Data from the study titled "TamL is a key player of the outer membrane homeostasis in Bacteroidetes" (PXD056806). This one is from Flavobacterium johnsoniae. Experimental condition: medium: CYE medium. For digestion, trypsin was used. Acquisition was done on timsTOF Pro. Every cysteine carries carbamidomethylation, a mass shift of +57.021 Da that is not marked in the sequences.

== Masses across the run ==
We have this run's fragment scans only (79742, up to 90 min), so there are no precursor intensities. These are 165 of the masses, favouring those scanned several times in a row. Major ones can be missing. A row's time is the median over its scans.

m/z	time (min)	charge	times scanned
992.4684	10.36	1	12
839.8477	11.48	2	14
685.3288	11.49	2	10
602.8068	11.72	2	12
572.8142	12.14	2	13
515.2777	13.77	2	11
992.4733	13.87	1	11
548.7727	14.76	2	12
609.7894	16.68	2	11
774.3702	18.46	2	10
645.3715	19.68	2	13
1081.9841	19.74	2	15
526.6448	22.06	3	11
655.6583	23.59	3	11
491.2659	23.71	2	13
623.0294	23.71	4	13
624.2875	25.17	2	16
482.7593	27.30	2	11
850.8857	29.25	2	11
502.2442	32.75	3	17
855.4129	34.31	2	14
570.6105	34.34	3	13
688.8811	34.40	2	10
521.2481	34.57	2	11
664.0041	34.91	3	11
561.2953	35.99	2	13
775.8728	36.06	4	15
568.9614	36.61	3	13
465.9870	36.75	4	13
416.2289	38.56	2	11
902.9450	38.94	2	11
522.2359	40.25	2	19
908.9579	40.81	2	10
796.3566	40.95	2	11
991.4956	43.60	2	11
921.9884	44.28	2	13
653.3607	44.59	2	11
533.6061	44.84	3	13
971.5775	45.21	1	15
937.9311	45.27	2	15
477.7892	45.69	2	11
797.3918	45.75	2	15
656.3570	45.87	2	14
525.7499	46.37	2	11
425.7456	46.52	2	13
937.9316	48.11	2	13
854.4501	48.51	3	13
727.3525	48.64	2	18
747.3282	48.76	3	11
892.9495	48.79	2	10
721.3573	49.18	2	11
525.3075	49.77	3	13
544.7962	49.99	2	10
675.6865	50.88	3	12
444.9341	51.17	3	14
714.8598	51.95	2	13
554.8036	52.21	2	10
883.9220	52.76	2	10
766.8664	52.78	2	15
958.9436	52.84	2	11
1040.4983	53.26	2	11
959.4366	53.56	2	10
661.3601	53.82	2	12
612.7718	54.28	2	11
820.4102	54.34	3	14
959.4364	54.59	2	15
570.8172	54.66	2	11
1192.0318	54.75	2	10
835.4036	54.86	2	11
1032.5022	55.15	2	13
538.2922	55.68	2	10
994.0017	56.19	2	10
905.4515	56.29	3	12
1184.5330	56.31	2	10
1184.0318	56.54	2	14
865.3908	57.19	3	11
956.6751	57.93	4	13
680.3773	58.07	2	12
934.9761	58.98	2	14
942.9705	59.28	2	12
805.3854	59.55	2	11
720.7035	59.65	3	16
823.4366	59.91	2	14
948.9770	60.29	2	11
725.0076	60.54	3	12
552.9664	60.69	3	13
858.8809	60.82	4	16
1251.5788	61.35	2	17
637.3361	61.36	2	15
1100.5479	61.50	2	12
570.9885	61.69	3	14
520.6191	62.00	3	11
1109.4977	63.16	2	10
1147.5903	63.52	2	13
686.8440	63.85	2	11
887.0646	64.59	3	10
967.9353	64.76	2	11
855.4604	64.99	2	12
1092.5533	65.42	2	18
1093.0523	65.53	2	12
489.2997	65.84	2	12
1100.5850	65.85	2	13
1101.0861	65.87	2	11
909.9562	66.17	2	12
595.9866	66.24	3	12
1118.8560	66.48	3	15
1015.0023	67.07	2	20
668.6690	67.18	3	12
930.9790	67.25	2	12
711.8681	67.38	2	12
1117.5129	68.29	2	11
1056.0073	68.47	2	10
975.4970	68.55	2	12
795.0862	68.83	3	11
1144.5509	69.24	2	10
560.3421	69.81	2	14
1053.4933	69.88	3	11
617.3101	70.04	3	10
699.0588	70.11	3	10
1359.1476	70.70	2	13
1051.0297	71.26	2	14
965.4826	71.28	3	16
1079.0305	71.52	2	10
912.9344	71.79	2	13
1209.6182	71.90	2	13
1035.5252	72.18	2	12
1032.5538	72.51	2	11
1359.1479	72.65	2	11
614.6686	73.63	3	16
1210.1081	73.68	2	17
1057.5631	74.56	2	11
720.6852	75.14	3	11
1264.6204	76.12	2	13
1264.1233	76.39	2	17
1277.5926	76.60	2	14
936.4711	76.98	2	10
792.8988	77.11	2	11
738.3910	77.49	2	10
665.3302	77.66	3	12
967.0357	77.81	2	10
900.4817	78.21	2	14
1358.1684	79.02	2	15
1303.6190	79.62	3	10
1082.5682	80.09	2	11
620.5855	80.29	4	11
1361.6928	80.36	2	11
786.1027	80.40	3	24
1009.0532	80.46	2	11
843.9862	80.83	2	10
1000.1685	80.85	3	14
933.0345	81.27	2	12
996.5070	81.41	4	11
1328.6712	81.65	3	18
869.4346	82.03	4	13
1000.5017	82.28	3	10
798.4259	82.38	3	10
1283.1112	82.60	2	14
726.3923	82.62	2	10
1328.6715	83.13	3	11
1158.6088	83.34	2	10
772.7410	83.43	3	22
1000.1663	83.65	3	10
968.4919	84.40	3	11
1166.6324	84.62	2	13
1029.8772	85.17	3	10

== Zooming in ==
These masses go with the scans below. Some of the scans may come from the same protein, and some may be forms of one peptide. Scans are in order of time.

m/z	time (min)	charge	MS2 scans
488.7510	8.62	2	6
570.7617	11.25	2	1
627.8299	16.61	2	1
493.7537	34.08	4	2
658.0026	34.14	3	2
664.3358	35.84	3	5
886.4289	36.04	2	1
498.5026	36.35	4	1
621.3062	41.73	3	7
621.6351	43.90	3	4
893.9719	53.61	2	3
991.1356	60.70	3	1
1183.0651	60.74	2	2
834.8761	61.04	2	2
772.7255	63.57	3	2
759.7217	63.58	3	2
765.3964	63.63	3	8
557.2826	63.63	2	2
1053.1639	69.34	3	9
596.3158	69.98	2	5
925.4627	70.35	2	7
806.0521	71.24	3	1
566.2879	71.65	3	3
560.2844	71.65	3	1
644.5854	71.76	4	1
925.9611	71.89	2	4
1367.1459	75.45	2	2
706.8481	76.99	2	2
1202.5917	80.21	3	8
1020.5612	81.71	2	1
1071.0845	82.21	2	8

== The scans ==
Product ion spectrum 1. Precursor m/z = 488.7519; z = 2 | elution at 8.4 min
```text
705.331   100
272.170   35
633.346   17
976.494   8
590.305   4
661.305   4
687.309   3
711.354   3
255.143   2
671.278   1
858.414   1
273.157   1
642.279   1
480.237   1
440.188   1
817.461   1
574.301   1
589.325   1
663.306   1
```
Best match: TFANRDPR
Certainty: probable
Matched peaks: {"y2 +PR": 272.170, "b5": 590.305, "b6 +D": 705.331, "y2-NH3": 255.143, "y6-NH3": 711.354, "y7-NH3": 858.414, "b6-H2O": 687.309, "precursor-NH3²⁺": 480.237, "precursor": 976.494}

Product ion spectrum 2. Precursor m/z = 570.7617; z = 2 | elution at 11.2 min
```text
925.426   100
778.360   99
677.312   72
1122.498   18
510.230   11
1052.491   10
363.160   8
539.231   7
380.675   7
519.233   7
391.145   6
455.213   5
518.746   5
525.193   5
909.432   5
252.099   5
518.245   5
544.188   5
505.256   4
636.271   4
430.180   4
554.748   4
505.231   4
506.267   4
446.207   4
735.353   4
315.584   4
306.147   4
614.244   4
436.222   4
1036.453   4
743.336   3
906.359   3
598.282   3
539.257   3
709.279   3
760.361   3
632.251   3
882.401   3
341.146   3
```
Best match: SQFTGDDTAAK
Certainty: favoured
Matched peaks: {"y5": 505.256, "y7 +GD": 677.312, "y8 +T": 778.360, "y9 +F": 925.426, "b3 +SQF": 363.160, "b6 +TGD": 636.271, "y8-H2O": 760.361, "y8-H2O²⁺": 380.675, "y10-NH3": 1036.453, "y10-H2O²⁺": 518.245, "b4-H2O": 446.207, "b9-NH3": 906.359, "int FTG": 306.147, "y10-H2O²⁺+i": 518.746}

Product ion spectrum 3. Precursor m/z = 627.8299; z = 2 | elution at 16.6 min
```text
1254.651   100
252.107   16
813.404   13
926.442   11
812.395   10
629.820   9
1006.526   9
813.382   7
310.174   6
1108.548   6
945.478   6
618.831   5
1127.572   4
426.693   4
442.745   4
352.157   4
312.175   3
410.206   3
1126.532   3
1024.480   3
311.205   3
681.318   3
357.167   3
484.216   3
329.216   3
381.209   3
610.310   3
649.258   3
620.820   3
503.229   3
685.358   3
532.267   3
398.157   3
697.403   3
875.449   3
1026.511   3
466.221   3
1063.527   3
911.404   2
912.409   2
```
Best match: KTVNPANYGYK
Certainty: secure
Matched peaks: {"y2 +YK": 310.174, "y7": 812.395, "y8 +N": 926.442, "y10 +TV": 1126.532, "b3 +KTV": 329.216, "b9": 945.478, "b10 +Y": 1108.548, "b3-H2O": 311.205, "precursor-H2O²⁺": 618.831, "precursor": 1254.651}

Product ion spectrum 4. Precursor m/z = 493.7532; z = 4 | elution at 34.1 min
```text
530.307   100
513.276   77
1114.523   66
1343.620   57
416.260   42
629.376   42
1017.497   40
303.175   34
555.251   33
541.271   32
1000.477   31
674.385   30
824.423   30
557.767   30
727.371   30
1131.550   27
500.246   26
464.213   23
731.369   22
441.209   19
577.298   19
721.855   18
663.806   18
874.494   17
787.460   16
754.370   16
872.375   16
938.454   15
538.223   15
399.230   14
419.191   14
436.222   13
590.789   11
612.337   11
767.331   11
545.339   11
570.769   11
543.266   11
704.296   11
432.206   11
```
Best match: KGDYLDT[Dehydrated]NKNPDVNLGAR
Certainty: outside chance
Runners-up: KGDYLD[Dehydrated]TNKNPDVNLGAR (outside chance)
The fragments leave the site open.
Matched peaks, taking the likeliest candidate: {"y3 +GAR": 303.175, "y4 +L": 416.260, "y5 +N": 530.307, "y6 +V": 629.376, "b4": 464.213, "b5 +L": 577.298, "b9": 1017.497, "b10 +N": 1131.550, "b12 +PD": 1343.620, "b13²⁺ +V": 721.855, "y4-NH3": 399.230, "y5-NH3": 513.276, "y6-NH3": 612.337, "y7-NH3": 727.371, "y8-NH3": 824.423, "y9-NH3": 938.454, "b8-NH3": 872.375, "b9-NH3": 1000.477, "b9-H2O²⁺": 500.246, "b10-NH3": 1114.523, "b10-NH3²⁺": 557.767, "b12-NH3²⁺": 663.806, "a4": 436.222, "int DT[Dehydrated]NK": 441.209}

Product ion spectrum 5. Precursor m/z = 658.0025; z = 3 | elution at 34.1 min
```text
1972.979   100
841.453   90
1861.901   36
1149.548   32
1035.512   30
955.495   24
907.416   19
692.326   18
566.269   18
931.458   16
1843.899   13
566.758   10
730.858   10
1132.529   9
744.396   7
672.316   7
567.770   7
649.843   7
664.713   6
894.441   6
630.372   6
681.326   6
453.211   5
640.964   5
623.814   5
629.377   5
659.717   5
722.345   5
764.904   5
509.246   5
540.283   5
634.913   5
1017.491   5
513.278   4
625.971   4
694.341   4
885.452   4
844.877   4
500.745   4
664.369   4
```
Best match: unknown

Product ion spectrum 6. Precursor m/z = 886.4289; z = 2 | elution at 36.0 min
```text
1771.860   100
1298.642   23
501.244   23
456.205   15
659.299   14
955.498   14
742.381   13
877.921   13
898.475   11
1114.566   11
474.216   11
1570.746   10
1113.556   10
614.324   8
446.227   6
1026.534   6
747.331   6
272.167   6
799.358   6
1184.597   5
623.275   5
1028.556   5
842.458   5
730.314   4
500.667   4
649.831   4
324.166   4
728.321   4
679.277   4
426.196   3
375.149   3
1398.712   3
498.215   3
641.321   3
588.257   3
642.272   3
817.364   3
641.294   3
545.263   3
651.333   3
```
Best match: TTDGVNASAGGVQINDPR
Certainty: secure
Matched peaks: {"y2 +PR": 272.167, "y4 +ND": 501.244, "y5 +I": 614.324, "y6 +Q": 742.381, "y8 +GV": 898.475, "y9 +G": 955.498, "y10 +A": 1026.534, "y11 +S": 1113.556, "y12 +A": 1184.597, "y13 +N": 1298.642, "y13²⁺": 649.831, "b4": 375.149, "b5 +V": 474.216, "b6 +N": 588.257, "b7 +A": 659.299, "b9 +SA": 817.364, "y13-NH3²⁺": 641.321, "b5-H2O": 456.205, "b7-H2O": 641.294, "b7-NH3": 642.272, "b8-H2O": 728.321, "b9-H2O": 799.358, "precursor-NH3²⁺": 877.921, "precursor": 1771.860, "y11+i": 1114.566}

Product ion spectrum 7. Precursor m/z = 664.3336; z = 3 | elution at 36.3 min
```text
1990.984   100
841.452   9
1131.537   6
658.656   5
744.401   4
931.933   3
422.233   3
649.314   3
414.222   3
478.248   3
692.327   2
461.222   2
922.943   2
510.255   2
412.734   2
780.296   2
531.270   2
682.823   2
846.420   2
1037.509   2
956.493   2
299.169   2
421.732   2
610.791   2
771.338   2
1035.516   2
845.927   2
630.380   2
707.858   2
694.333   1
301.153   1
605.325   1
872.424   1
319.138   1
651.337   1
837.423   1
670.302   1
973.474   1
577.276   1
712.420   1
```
Best match: KGDYLDTNKN[Deamidated]PDVNLGAR
Certainty: probable
Matched peaks: {"y7": 744.401, "y8 +P": 841.452, "y9 +N[Deamidated]": 956.493, "y13²⁺": 707.858, "y15²⁺ +YL": 845.927, "y17²⁺ +GD": 931.933, "b3 +KGD": 301.153, "b6 +YLD": 692.327, "b9 +TNK": 1035.516, "y15-NH3²⁺": 837.423, "y17-H2O²⁺": 922.943, "precursor-NH3³⁺": 658.656, "precursor": 1990.984}

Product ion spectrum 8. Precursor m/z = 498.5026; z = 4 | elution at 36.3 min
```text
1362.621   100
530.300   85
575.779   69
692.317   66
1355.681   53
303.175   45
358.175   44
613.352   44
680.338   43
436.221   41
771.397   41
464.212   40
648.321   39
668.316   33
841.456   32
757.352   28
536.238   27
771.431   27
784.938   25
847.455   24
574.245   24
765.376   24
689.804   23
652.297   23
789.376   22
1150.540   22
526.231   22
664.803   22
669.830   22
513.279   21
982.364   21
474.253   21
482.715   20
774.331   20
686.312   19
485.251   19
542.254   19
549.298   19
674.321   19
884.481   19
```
Best match: KGDYLDTNKN[Deamidated]PDVNLGAR
Certainty: uncertain
Runners-up: KGDYLDTN[Deamidated]KNPDVNLGAR (outside chance)
The fragments leave the site open.
Matched peaks, taking the likeliest candidate: {"y3 +GAR": 303.175, "y5 +NL": 530.300, "y8 +PDV": 841.456, "b4": 464.212, "b6 +LD": 692.317, "b10": 1150.540, "b10²⁺": 575.779, "b12 +PD": 1362.621, "y5-NH3": 513.279, "b6-H2O": 674.321, "a4": 436.221}

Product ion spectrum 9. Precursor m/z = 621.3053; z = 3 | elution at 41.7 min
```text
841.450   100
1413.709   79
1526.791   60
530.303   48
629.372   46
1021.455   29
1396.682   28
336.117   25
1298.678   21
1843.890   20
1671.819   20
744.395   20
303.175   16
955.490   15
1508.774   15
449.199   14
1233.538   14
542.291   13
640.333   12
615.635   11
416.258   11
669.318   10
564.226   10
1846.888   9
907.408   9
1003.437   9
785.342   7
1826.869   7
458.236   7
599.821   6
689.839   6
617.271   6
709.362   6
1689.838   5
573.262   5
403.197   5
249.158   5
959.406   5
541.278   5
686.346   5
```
Best match: GDYLDTNKNPDVNLGAR
Certainty: secure
Matched peaks: {"y3 +GAR": 303.175, "y4 +L": 416.258, "y5 +N": 530.303, "y6 +V": 629.372, "y7 +D": 744.395, "y8 +P": 841.450, "y9 +N": 955.490, "y10²⁺ +K": 542.291, "y12 +TN": 1298.678, "y13 +D": 1413.709, "y14 +L": 1526.791, "y15 +Y": 1689.838, "b3 +GDY": 336.117, "b4 +L": 449.199, "b5 +D": 564.226, "b8 +TNK": 907.408, "b9 +N": 1021.455, "b11 +PD": 1233.538, "b11²⁺": 617.271, "y13-NH3": 1396.682, "y14-H2O": 1508.774, "y15-H2O": 1671.819, "b9-H2O": 1003.437, "precursor-NH3³⁺": 615.635, "int TNKN": 458.236}

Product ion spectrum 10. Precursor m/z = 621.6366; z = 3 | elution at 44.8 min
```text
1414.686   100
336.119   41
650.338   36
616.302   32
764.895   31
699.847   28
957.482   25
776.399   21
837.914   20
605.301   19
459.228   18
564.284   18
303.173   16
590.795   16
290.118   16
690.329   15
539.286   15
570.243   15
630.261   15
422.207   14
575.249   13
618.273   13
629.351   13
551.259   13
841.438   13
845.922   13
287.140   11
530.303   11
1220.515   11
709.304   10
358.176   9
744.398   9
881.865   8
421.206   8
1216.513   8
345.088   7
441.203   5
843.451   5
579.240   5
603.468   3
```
Relative to scan 9, this peptide measures about 0.99 Da heavier. Shared peaks include that scan's b3, y3, y5 and y7. Moved by the same mass: scan 9's y13 to 1414.686.
Best match: GDYLDTN[Deamidated]KNPDVNLGAR
Certainty: uncertain
Runners-up: GDYLDTNKN[Deamidated]PDVNLGAR (uncertain)
The fragments leave the site open.
Matched peaks, taking the likeliest candidate: {"y3 +GAR": 303.173, "y5 +NL": 530.303, "y7 +DV": 744.398, "y12²⁺": 650.338, "y13 +D": 1414.686, "y15²⁺ +YL": 845.922, "y15³⁺": 564.284, "b3 +GDY": 336.119, "b11-H2O": 1216.513}

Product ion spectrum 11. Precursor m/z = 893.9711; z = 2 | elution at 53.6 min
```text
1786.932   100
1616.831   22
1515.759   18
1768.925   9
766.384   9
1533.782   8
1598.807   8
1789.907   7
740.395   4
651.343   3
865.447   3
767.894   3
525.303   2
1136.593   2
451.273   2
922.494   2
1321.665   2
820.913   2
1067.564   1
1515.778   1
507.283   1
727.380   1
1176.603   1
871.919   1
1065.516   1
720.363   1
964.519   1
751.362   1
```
Best match: IGTPVGSQT[Dehydrated]VVDANGYVK
Certainty: outside chance
Runners-up: IGTPVGS[Dehydrated]QTVVDANGYVK (outside chance); IGT[Dehydrated]PVGSQTVVDANGYVK (outside chance)
The fragments leave the site open.
Matched peaks, taking the likeliest candidate: {"y6": 651.343, "y7 +D": 766.384, "y8 +V": 865.447, "y9 +V": 964.519, "y15": 1515.778, "y16 +T": 1616.831, "b6": 525.303, "b8 +SQ": 740.395, "b10 +T[Dehydrated]V": 922.494, "b12 +VD": 1136.593, "b14 +AN": 1321.665, "y16-H2O": 1598.807, "b6-H2O": 507.283, "precursor": 1786.932}

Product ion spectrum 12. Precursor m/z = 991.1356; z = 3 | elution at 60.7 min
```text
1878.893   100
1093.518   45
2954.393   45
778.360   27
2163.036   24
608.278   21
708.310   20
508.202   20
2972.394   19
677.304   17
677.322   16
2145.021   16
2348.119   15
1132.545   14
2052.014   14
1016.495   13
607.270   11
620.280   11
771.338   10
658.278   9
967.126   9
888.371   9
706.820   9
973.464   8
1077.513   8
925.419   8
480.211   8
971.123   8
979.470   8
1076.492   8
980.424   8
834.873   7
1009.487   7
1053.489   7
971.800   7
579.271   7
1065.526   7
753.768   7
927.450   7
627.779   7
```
Best match: AADSYVTTNGLPIQQTGNSQFTGDDTAAK
Certainty: secure
Matched peaks: {"y6": 620.280, "y7 +G": 677.304, "y8 +T": 778.360, "y9 +F": 925.419, "y10 +Q": 1053.489, "y12²⁺ +NS": 627.779, "y14²⁺ +TG": 706.820, "y16²⁺ +QQ": 834.873, "y18 +PI": 1878.893, "y21 +NGL": 2163.036, "y22²⁺ +T": 1132.545, "b5": 508.202, "b6 +V": 607.270, "b7 +T": 708.310, "b10 +TNG": 980.424, "b11 +L": 1093.518, "y20-NH3²⁺": 1016.495, "y21-H2O": 2145.021, "y23-NH3": 2348.119, "b11-NH3": 1076.492, "a6": 579.271}

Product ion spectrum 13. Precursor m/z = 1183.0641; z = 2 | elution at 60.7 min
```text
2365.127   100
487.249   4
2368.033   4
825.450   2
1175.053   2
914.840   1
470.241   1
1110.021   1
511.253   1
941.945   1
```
Best match: TTNGLPIQQTGNSQFTGDDTAAK
Certainty: uncertain
Matched peaks: {"b5": 487.249, "b8 +PIQ": 825.450, "precursor": 2365.127}

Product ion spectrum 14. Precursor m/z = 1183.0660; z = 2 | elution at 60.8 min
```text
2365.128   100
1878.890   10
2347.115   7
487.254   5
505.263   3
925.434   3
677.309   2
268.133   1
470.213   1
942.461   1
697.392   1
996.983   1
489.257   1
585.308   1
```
Against scan 12, the neutral mass is about 606.27 Da lighter. Recurring here: that scan's y7, y9 and y18. Shifted by that mass: that scan's b11 to 487.254 (b5 here).
Best match: TTNGLPIQQTGNSQFTGDDTAAK
Certainty: uncertain
Matched peaks: {"y5": 505.263, "y7 +GD": 677.309, "y9 +FT": 925.434, "y18": 1878.890, "b5": 487.254, "b7 +PI": 697.392, "precursor": 2365.128}

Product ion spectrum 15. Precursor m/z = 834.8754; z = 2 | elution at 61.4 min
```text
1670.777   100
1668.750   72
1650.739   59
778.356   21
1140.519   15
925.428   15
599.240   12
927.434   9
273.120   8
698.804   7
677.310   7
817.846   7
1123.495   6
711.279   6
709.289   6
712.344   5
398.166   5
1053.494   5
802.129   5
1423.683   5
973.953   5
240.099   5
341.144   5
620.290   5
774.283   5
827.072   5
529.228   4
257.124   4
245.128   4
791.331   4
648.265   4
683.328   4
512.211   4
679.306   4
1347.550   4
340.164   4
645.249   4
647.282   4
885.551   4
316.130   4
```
Relative to scan 12, this peptide measures about 1302.65 Da lighter. Recurring here: that scan's y6, y7, y8, y9 and y10.
Best match: QQTGNSQFTGDDTAAK
Certainty: probable
Matched peaks: {"y6": 620.290, "y7 +G": 677.310, "y8 +T": 778.356, "y9 +F": 925.428, "y10 +Q": 1053.494, "y11 +S": 1140.519, "b2 +QQ": 257.124, "y11-NH3": 1123.495, "b2-NH3": 240.099, "b3-H2O": 340.164, "b3-NH3": 341.144, "b4-NH3": 398.166, "b5-NH3": 512.211, "b6-NH3": 599.240, "precursor": 1668.750, "int TGN": 273.120}

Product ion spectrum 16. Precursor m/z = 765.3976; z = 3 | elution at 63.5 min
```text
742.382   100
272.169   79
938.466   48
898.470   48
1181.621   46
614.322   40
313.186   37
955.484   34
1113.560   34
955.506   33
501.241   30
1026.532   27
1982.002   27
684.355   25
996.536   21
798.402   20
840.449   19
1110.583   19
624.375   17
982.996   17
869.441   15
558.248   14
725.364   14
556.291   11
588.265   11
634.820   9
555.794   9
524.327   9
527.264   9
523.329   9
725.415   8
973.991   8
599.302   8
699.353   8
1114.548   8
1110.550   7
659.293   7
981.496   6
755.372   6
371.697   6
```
Compared with scan 6, this peptide measures about 522.33 Da heavier. The peaks in common include that scan's y2, y4, y5, y6, y8, y9, y10 and y11. Moved by the same mass: that scan's b5 to 996.536 (b11 here), b6 to 1110.583 (b12 here), b7 to 1181.621 (b13 here).
Best match: AGIAPLTTDGVNASAGGVQINDPR
Certainty: secure
Matched peaks: {"y2 +PR": 272.169, "y4 +ND": 501.241, "y5 +I": 614.322, "y6 +Q": 742.382, "y6²⁺": 371.697, "y8 +GV": 898.470, "y9 +G": 955.506, "y10 +A": 1026.532, "y11 +S": 1113.560, "y14²⁺ +VNA": 699.353, "y20": 1982.002, "b4": 313.186, "b6 +PL": 523.329, "b7 +T": 624.375, "b8 +T": 725.415, "b9 +D": 840.449, "b11 +GV": 996.536, "b12 +N": 1110.583, "b13 +A": 1181.621, "y6-NH3": 725.364, "y9-NH3": 938.466, "y20-NH3²⁺": 982.996}

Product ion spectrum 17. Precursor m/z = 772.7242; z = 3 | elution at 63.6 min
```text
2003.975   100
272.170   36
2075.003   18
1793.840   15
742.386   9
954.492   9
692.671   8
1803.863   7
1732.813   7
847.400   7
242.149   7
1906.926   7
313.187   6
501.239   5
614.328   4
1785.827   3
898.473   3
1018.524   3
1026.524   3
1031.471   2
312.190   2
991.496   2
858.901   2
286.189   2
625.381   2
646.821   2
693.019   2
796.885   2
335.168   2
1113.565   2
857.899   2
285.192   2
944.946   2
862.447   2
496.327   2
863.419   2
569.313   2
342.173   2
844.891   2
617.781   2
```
Against scan 16, the neutral mass is about 21.98 Da heavier. Recurring here: scan 16's b4, y2, y4, y5, y6, y8, y10 and y11. Shifted by that mass: that scan's b11 to 1018.524, y20 to 2003.975.
Best match: AGIAPLTTDGVNASAGGVQINDPR, carrying a sodium ion in place of a proton (+21.982 Da) at an undetermined site
Certainty: probable
Matched peaks: {"y2 +PR": 272.170, "y4 +ND": 501.239, "y5 +I": 614.328, "y6 +Q": 742.386, "y8 +GV": 898.473, "y10 +AG": 1026.524, "y11 +S": 1113.565, "y18": 1793.840, "y19 +L": 1906.926, "y20 +P": 2003.975, "y21 +A": 2075.003, "b3 +AGI": 242.149, "b4 +A": 313.187, "b11": 1018.524, "y19-H2O²⁺": 944.946, "a4": 285.192, "int PLT": 312.190}

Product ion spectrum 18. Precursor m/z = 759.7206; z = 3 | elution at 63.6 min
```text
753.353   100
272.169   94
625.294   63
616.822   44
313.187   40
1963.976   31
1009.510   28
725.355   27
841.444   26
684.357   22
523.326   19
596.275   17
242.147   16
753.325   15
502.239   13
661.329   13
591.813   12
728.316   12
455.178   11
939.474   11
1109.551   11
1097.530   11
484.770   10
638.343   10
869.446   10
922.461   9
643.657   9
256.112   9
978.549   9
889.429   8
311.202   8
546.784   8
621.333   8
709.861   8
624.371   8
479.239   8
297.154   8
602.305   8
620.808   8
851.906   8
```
Best match: AGIAPLTTDGVNASAGGVQIN[Ammonia-loss]DPR
Certainty: outside chance
Runners-up: AGIAPLTTDGVNASAGGVQ[Ammonia-loss]INDPR (outside chance)
The fragments leave the site open.
Matched peaks, taking the likeliest candidate: {"y2 +PR": 272.169, "y6": 725.355, "y10": 1009.510, "b3 +AGI": 242.147, "b4 +A": 313.187, "b6 +PL": 523.326, "b7 +T": 624.371}

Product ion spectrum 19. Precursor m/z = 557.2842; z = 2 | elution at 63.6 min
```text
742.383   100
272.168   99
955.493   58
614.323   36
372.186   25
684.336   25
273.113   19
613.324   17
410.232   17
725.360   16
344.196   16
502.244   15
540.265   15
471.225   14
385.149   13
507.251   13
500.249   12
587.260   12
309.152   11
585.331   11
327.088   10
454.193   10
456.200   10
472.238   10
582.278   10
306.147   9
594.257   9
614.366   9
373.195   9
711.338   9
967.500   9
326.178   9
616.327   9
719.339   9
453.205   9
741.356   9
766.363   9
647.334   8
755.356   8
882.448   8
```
Against scan 6, the neutral mass is about 658.29 Da lighter. Shared peaks include that scan's y2, y5, y6 and y9.
Best match: SAGGVQINDPR
Certainty: secure
Matched peaks: {"y2 +PR": 272.168, "y5 +IND": 614.323, "y6 +Q": 742.383, "y9 +GGV": 955.493, "b5": 372.186, "b6 +Q": 500.249, "b7 +I": 613.324, "y6-NH3": 725.360, "a7": 585.331}

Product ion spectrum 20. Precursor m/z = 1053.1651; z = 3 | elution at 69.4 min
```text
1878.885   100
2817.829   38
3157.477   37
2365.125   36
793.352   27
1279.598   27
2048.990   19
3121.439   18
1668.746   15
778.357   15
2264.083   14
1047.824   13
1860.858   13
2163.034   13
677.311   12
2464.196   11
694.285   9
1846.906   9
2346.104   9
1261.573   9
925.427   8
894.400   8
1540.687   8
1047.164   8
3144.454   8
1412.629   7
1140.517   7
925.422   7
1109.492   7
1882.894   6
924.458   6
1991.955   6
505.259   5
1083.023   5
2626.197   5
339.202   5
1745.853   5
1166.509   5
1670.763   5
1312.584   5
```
Relative to scan 12, the neutral mass is about 186.09 Da heavier. The peaks in common include that scan's y7, y8, y9, y18 and y21. Shifted by that mass: that scan's b5 to 694.285 (b6 here), b6 to 793.352 (b7 here), b7 to 894.400 (b8 here), b10 to 1166.509 (b11 here), b11 to 1279.598 (b12 here).
Best match: WAADSYVTTNGLPIQQTGNSQFTGDDTAAK
Certainty: secure
Matched peaks: {"y5": 505.259, "y7 +GD": 677.311, "y8 +T": 778.357, "y9 +F": 925.427, "y11 +SQ": 1140.517, "y14 +TGN": 1412.629, "y15 +Q": 1540.687, "y16 +Q": 1668.746, "y18 +PI": 1878.885, "y19 +L": 1991.955, "y20 +G": 2048.990, "y21 +N": 2163.034, "y22 +T": 2264.083, "y23 +T": 2365.125, "y24 +V": 2464.196, "b6": 694.285, "b7 +V": 793.352, "b8 +T": 894.400, "b10 +TN": 1109.492, "b11 +G": 1166.509, "b12 +L": 1279.598, "b16": 1745.853, "b17 +T": 1846.906, "y18-H2O": 1860.858, "precursor-H2O³⁺": 1047.164, "precursor": 3157.477, "int PIQ": 339.202}

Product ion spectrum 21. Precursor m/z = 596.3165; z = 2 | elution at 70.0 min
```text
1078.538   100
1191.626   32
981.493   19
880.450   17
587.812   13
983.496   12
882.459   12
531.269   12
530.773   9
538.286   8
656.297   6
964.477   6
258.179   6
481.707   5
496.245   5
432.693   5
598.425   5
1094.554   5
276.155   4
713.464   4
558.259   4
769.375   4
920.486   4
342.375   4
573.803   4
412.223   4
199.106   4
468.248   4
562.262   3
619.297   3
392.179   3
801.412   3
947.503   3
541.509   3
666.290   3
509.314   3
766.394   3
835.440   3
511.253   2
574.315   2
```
Best match: IPTNDIDLYK
Certainty: secure
Matched peaks: {"y4": 538.286, "y6 +DI": 766.394, "y7 +N": 880.450, "y8 +T": 981.493, "y9 +P": 1078.538, "b7": 769.375, "b8 +L": 882.459, "y8-NH3": 964.477, "y9-H2O²⁺": 530.773, "y9-NH3²⁺": 531.269, "precursor-NH3²⁺": 587.812, "precursor": 1191.626, "int PT": 199.106, "int DLY": 392.179}

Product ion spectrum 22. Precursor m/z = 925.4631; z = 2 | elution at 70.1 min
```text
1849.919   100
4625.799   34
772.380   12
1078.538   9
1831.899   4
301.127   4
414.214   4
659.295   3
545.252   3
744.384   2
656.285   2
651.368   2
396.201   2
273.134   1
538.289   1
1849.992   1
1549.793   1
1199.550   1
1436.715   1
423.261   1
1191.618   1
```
Best match: HYLMNIPTNDIDLYK
Certainty: secure
Matched peaks: {"y3 +LYK": 423.261, "y4 +D": 538.289, "y5 +I": 651.368, "y9": 1078.538, "y10 +I": 1191.618, "y12 +MN": 1436.715, "y13 +L": 1549.793, "b2 +HY": 301.127, "b3 +L": 414.214, "b4 +M": 545.252, "b5 +N": 659.295, "b6 +I": 772.380, "b10": 1199.550, "b3-H2O": 396.201, "a2": 273.134, "a6": 744.384, "precursor": 1849.919, "int PTNDID": 656.285}

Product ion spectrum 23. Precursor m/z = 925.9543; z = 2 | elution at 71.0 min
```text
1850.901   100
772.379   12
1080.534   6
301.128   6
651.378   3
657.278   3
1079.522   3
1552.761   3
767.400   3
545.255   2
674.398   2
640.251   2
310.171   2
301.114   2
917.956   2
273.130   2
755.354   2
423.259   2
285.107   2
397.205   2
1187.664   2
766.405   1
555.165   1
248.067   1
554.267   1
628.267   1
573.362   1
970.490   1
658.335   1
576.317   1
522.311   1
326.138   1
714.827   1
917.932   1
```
Against scan 22, this peptide measures about 0.98 Da heavier. The peaks in common include scan 22's b2, b4, b6, y3 and y5. Moved by the same mass: that scan's y9 to 1079.522.
Best match: HYLMNIPTN[Deamidated]DIDLYK
Certainty: probable
Matched peaks: {"y2 +YK": 310.171, "y3 +L": 423.259, "y5 +ID": 651.378, "y6 +D": 766.405, "y9 +PTN[Deamidated]": 1079.522, "b2 +HY": 301.128, "b4 +LM": 545.255, "b6 +NI": 772.379, "b8 +PT": 970.490, "b12²⁺": 714.827, "b6-NH3": 755.354, "a2": 273.130, "precursor": 1850.901}

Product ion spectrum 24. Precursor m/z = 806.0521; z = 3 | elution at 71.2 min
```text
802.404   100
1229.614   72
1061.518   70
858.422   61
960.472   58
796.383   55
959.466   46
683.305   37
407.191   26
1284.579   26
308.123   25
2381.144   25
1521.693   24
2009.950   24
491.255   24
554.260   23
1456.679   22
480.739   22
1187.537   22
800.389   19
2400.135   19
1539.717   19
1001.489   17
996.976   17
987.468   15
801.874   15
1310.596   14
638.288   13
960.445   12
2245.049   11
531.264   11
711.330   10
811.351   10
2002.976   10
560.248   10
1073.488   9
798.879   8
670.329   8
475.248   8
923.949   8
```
Best match: SGYVFELYNNPATTGPDVTTGGR
Certainty: secure
Matched peaks: {"y5": 491.255, "y8 +PDV": 802.404, "y10 +TG": 960.472, "y10²⁺": 480.739, "y11 +T": 1061.518, "y11²⁺": 531.264, "y13 +PA": 1229.614, "y19": 2009.950, "b3 +SGY": 308.123, "b4 +V": 407.191, "b5 +F": 554.260, "b6 +E": 683.305, "b7 +L": 796.383, "b9 +YN": 1073.488, "b10 +N": 1187.537, "b11 +P": 1284.579, "b13 +AT": 1456.679, "y16-H2O²⁺": 801.874, "y17-H2O²⁺": 858.422, "y19-NH3²⁺": 996.976, "b14-H2O": 1539.717}

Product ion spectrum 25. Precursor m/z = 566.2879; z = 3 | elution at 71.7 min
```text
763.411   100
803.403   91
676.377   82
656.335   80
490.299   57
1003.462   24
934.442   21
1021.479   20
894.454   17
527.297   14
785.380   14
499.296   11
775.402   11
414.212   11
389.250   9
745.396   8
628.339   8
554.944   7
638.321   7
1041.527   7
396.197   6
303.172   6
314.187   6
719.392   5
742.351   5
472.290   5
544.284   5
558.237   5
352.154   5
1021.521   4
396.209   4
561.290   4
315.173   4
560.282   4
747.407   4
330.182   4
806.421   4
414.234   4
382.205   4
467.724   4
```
Best match: ERQIEFMSWTTLR
Certainty: secure
Matched peaks: {"y3 +TLR": 389.250, "y4 +T": 490.299, "y5 +W": 676.377, "y6 +S": 763.411, "y6²⁺": 382.205, "y7 +M": 894.454, "y8 +F": 1041.527, "b3 +ERQ": 414.212, "b4 +I": 527.297, "b5 +E": 656.335, "b6 +F": 803.403, "b7 +M": 934.442, "b7²⁺": 467.724, "b8 +S": 1021.479, "y4-H2O": 472.290, "y5-NH3²⁺": 330.182, "y6-H2O": 745.396, "y12-H2O²⁺": 775.402, "b3-H2O": 396.197, "b5-H2O": 638.321, "b6-H2O": 785.380, "b8-H2O": 1003.462, "a4": 499.296, "a5": 628.339, "precursor-H2O³⁺": 560.282}

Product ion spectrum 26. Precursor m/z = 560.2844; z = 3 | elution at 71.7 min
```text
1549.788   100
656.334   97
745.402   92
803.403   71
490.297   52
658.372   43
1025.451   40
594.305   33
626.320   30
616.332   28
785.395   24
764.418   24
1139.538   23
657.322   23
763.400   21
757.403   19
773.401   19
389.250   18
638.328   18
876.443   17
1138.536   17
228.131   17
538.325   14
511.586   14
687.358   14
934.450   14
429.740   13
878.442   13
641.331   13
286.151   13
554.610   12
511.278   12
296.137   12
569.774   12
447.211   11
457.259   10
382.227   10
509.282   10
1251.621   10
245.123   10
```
Best match: ERQIEFMS[Dehydrated]WTTLR
Certainty: outside chance
Runners-up: ERQIEFMSWT[Dehydrated]TLR (outside chance)
The fragments leave the site open.
Matched peaks, taking the likeliest candidate: {"y3 +TLR": 389.250, "y4 +T": 490.297, "y6 +S[Dehydrated]W": 745.402, "y7 +M": 876.443, "y12": 1549.788, "b2 +ER": 286.151, "b5 +QIE": 656.334, "b6 +F": 803.403, "b7 +M": 934.450, "y5-H2O": 658.372, "b4-H2O": 509.282, "b5-H2O": 638.328, "b6-H2O": 785.395, "precursor-NH3³⁺": 554.610}

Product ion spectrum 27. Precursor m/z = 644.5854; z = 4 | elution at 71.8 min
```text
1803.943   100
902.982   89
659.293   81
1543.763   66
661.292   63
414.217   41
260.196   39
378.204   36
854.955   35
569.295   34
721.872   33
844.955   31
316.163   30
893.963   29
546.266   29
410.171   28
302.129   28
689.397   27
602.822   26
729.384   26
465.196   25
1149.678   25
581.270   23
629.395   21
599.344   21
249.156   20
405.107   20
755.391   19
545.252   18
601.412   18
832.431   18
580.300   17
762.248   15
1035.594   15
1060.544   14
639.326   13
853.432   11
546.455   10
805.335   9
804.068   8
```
Against scan 22, the neutral mass is about 725.40 Da heavier. Recurring here: that scan's b3, b4 and b5. Shifted by that mass: that scan's y9 to 1803.943 (y16 here).
Best match: HYLMNIPTNDIDLYKAQGVELK
Certainty: probable
Matched peaks: {"y2 +LK": 260.196, "y9": 1035.594, "y16": 1803.943, "b3 +HYL": 414.217, "b4 +M": 545.252, "b5 +N": 659.293, "y15-H2O²⁺": 844.955, "y16-NH3²⁺": 893.963}

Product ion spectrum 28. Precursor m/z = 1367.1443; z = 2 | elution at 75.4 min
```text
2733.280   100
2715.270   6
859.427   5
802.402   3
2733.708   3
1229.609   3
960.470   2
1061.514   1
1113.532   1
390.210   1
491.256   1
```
Compared with scan 24, this peptide measures about 317.14 Da heavier. The peaks in common include scan 24's y5, y8, y10, y11 and y13. Moved by the same mass: scan 24's b7 to 1113.532 (b10 here).
Best match: VSMSGYVFELYNNPATTGPDVTTGGR
Certainty: probable
Matched peaks: {"y4": 390.210, "y5 +T": 491.256, "y8 +PDV": 802.402, "y9 +G": 859.427, "y10 +T": 960.470, "y11 +T": 1061.514, "y13 +PA": 1229.609, "b10": 1113.532, "precursor": 2733.280}

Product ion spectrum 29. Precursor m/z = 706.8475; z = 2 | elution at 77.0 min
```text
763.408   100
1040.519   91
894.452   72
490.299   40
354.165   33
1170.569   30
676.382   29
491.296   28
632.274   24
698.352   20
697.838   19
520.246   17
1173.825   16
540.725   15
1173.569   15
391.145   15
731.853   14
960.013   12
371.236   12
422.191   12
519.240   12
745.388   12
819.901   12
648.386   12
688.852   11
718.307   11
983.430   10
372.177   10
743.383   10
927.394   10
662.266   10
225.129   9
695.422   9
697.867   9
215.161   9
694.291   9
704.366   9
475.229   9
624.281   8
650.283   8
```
Compared with scan 25, this peptide measures about 284.16 Da lighter. Recurring here: scan 25's y4, y5, y6 and y7. Moved by the same mass: that scan's b5 to 372.177 (b3 here), b6 to 519.240 (b4 here), b7 to 650.283 (b5 here).
Best match: Q[Deamidated]IEFMSWTTLR
Certainty: secure
Matched peaks: {"y4": 490.299, "y5 +W": 676.382, "y6 +S": 763.408, "y7 +M": 894.452, "y9 +EF": 1170.569, "b3 +Q[Deamidated]IE": 372.177, "b4 +F": 519.240, "b5 +M": 650.283, "y3-H2O": 371.236, "y6-H2O": 745.388, "b3-H2O": 354.165, "b5-H2O": 632.274, "precursor-H2O²⁺": 697.838}

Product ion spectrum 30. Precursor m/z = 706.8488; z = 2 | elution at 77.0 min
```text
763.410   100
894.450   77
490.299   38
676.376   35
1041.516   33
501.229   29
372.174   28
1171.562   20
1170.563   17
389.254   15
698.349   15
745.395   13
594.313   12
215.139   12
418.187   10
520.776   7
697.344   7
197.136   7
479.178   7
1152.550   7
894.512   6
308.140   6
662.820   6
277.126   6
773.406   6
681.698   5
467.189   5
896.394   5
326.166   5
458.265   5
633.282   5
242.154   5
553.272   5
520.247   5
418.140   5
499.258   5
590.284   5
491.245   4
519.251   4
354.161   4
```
Same precursor as scan 29 and at about the same time. Shared peaks include that scan's b3, b4, y4, y5, y6, y7 and y9.
Best match: Q[Deamidated]IEFMSWTTLR
Certainty: secure
Matched peaks: {"y3 +TLR": 389.254, "y4 +T": 490.299, "y5 +W": 676.376, "y6 +S": 763.410, "y7 +M": 894.450, "y8 +F": 1041.516, "y9 +E": 1170.563, "b3 +Q[Deamidated]IE": 372.174, "b4 +F": 519.251, "y6-H2O": 745.395, "y9-H2O": 1152.550, "b3-H2O": 354.161, "b4-H2O": 501.229, "a2": 215.139, "y9+i": 1171.562}

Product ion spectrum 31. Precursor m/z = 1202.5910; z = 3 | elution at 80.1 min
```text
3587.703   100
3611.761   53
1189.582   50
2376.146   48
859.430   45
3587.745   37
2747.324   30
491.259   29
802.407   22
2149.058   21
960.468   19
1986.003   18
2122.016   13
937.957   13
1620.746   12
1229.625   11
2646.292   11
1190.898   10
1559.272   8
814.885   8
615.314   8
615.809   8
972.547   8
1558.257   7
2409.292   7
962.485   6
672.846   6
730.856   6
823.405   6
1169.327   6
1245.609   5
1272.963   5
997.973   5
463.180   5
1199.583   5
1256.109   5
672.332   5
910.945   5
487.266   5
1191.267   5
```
Against scan 28, this peptide measures about 872.48 Da heavier. Shared peaks include that scan's y5, y8, y9, y10 and y13. Moved by the same mass: scan 28's b10 to 1986.003 (b19 here).
Best match: GKPFGTTALVSMSGYVFELYNNPATTGPDVTTGGR
Certainty: probable
Matched peaks: {"y5": 491.259, "y8 +PDV": 802.407, "y9 +G": 859.430, "y10 +T": 960.468, "y13 +PAT": 1229.625, "y13²⁺": 615.314, "y14²⁺ +N": 672.332, "y16 +YN": 1620.746, "b5": 487.266, "b10": 972.547, "b19": 1986.003, "b20 +Y": 2149.058, "b25": 2646.292, "b26 +T": 2747.324, "b30²⁺": 1558.257, "y23-H2O²⁺": 1199.583}

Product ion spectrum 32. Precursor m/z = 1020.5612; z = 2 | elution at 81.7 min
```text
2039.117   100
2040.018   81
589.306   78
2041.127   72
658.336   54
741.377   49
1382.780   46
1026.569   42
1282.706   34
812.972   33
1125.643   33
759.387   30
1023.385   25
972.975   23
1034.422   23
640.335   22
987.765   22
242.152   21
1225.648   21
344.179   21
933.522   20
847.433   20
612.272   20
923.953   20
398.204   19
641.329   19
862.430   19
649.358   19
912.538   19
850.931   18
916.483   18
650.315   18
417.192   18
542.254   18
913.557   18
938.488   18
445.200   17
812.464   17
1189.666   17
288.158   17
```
Best match: SSLEQLTGVVNPLIWEVR
Certainty: secure
Matched peaks: {"y4": 589.306, "y7 +PLI": 912.538, "y8 +N": 1026.569, "y9 +V": 1125.643, "y12 +TGV": 1382.780, "y14²⁺ +QL": 812.464, "y16²⁺ +LE": 933.522, "b3 +SSL": 288.158, "b4 +E": 417.192, "b6 +QL": 658.336, "b7 +T": 759.387, "b12": 1225.648, "b6-H2O": 640.335, "b7-H2O": 741.377, "y14²⁺+i": 812.972}

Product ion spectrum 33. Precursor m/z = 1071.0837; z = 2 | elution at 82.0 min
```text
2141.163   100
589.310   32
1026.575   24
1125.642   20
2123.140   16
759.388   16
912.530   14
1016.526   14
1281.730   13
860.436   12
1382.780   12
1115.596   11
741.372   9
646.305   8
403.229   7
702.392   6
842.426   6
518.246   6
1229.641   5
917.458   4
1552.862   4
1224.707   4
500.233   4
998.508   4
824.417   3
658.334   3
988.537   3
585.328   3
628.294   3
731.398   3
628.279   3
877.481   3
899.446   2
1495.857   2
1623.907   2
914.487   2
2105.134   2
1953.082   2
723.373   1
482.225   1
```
Compared with scan 32, the neutral mass is about 101.04 Da heavier. The peaks in common include that scan's y4, y7, y8, y9 and y12. Shifted by that mass: that scan's b4 to 518.246 (b5 here), b6 to 759.388 (b7 here), b7 to 860.436 (b8 here).
Best match: TSSLEQLTGVVNPLIWEVR
Certainty: secure
Matched peaks: {"y3 +EVR": 403.229, "y4 +W": 589.310, "y5 +I": 702.392, "y7 +PL": 912.530, "y8 +N": 1026.575, "y9 +V": 1125.642, "y10 +V": 1224.707, "y11 +G": 1281.730, "y12 +T": 1382.780, "y13 +L": 1495.857, "y17": 1953.082, "b5": 518.246, "b6 +Q": 646.305, "b7 +L": 759.388, "b8 +T": 860.436, "b9 +G": 917.458, "b10 +V": 1016.526, "b11 +V": 1115.596, "b12 +N": 1229.641, "b15 +PLI": 1552.862, "b5-H2O": 500.233, "b6-H2O": 628.294, "b7-H2O": 741.372, "b8-H2O": 842.426, "b9-H2O": 899.446, "b10-H2O": 998.508, "a7": 731.398, "a10": 988.537, "precursor": 2141.163}

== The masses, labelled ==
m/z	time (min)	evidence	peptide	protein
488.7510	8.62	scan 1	TFANRDPR	RagB/SusD domain protein (A5FAF6)
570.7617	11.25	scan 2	SQFTGDDTAAK (uncertain)	RagB/SusD domain protein (A5FAF6), if the peptide is right
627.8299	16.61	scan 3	KTVNPANYGYK	RagB/SusD domain protein (A5FAF6)
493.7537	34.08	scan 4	KGDYLDT[Dehydrated]NKNPDVNLGAR (only a guess)	RagB/SusD domain protein (A5FAF6), if the peptide is right
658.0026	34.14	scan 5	unassigned	-
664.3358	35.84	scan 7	KGDYLDTNKN[Deamidated]PDVNLGAR	RagB/SusD domain protein (A5FAF6)
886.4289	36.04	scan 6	TTDGVNASAGGVQINDPR	RagB/SusD domain protein (A5FAF6)
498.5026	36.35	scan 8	KGDYLDTNKN[Deamidated]PDVNLGAR (uncertain)	RagB/SusD domain protein (A5FAF6), if the peptide is right
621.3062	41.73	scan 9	GDYLDTNKNPDVNLGAR	RagB/SusD domain protein (A5FAF6)
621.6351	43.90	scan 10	GDYLDTN[Deamidated]KNPDVNLGAR (site uncertain)	RagB/SusD domain protein (A5FAF6)
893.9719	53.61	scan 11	IGTPVGSQT[Dehydrated]VVDANGYVK (only a guess)	RagB/SusD domain protein (A5FAF6), if the peptide is right
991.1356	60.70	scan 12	AADSYVTTNGLPIQQTGNSQFTGDDTAAK	RagB/SusD domain protein (A5FAF6)
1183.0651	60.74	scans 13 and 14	TTNGLPIQQTGNSQFTGDDTAAK (uncertain)	RagB/SusD domain protein (A5FAF6), if the peptide is right
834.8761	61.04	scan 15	QQTGNSQFTGDDTAAK	RagB/SusD domain protein (A5FAF6)
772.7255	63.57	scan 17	AGIAPLTTDGVNASAGGVQINDPR, carrying a sodium ion in place of a proton (+21.982 Da) at an undetermined site	RagB/SusD domain protein (A5FAF6)
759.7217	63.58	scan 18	AGIAPLTTDGVNASAGGVQIN[Ammonia-loss]DPR (only a guess)	RagB/SusD domain protein (A5FAF6), if the peptide is right
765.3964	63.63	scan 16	AGIAPLTTDGVNASAGGVQINDPR	RagB/SusD domain protein (A5FAF6)
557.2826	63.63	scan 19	SAGGVQINDPR	RagB/SusD domain protein (A5FAF6)
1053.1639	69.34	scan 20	WAADSYVTTNGLPIQQTGNSQFTGDDTAAK	RagB/SusD domain protein (A5FAF6)
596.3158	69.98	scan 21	IPTNDIDLYK	RagB/SusD domain protein (A5FAF6)
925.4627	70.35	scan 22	HYLMNIPTNDIDLYK	RagB/SusD domain protein (A5FAF6)
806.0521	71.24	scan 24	SGYVFELYNNPATTGPDVTTGGR	RagB/SusD domain protein (A5FAF6)
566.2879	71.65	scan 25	ERQIEFMSWTTLR	RagB/SusD domain protein (A5FAF6)
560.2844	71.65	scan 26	ERQIEFMS[Dehydrated]WTTLR (only a guess)	RagB/SusD domain protein (A5FAF6), if the peptide is right
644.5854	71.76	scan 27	HYLMNIPTNDIDLYKAQGVELK	RagB/SusD domain protein (A5FAF6)
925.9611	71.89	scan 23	HYLMNIPTN[Deamidated]DIDLYK	RagB/SusD domain protein (A5FAF6)
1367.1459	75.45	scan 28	VSMSGYVFELYNNPATTGPDVTTGGR	RagB/SusD domain protein (A5FAF6)
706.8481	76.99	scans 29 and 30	Q[Deamidated]IEFMSWTTLR	RagB/SusD domain protein (A5FAF6)
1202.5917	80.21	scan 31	GKPFGTTALVSMSGYVFELYNNPATTGPDVTTGGR	RagB/SusD domain protein (A5FAF6)
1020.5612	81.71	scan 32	SSLEQLTGVVNPLIWEVR	RagB/SusD domain protein (A5FAF6)
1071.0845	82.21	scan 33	TSSLEQLTGVVNPLIWEVR	RagB/SusD domain protein (A5FAF6)

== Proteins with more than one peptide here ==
- Scans 1, 3, 6, 7, 9, 10, 12, 15, 16, 17, 19, 20, 21, 22, 23, 24, 25, 27, 28, 29, 30, 31, 32 and 33: 20 peptides of RagB/SusD domain protein (Fjoh_4815, A5FAF6). These scans cover residues 309-346, 349-394, 437-460, 462-480, 482-494, 503-520 and 551-572 of its 577 residues. Scans 2, 4, 8, 11, 13, 14, 18 and 26 may belong here too.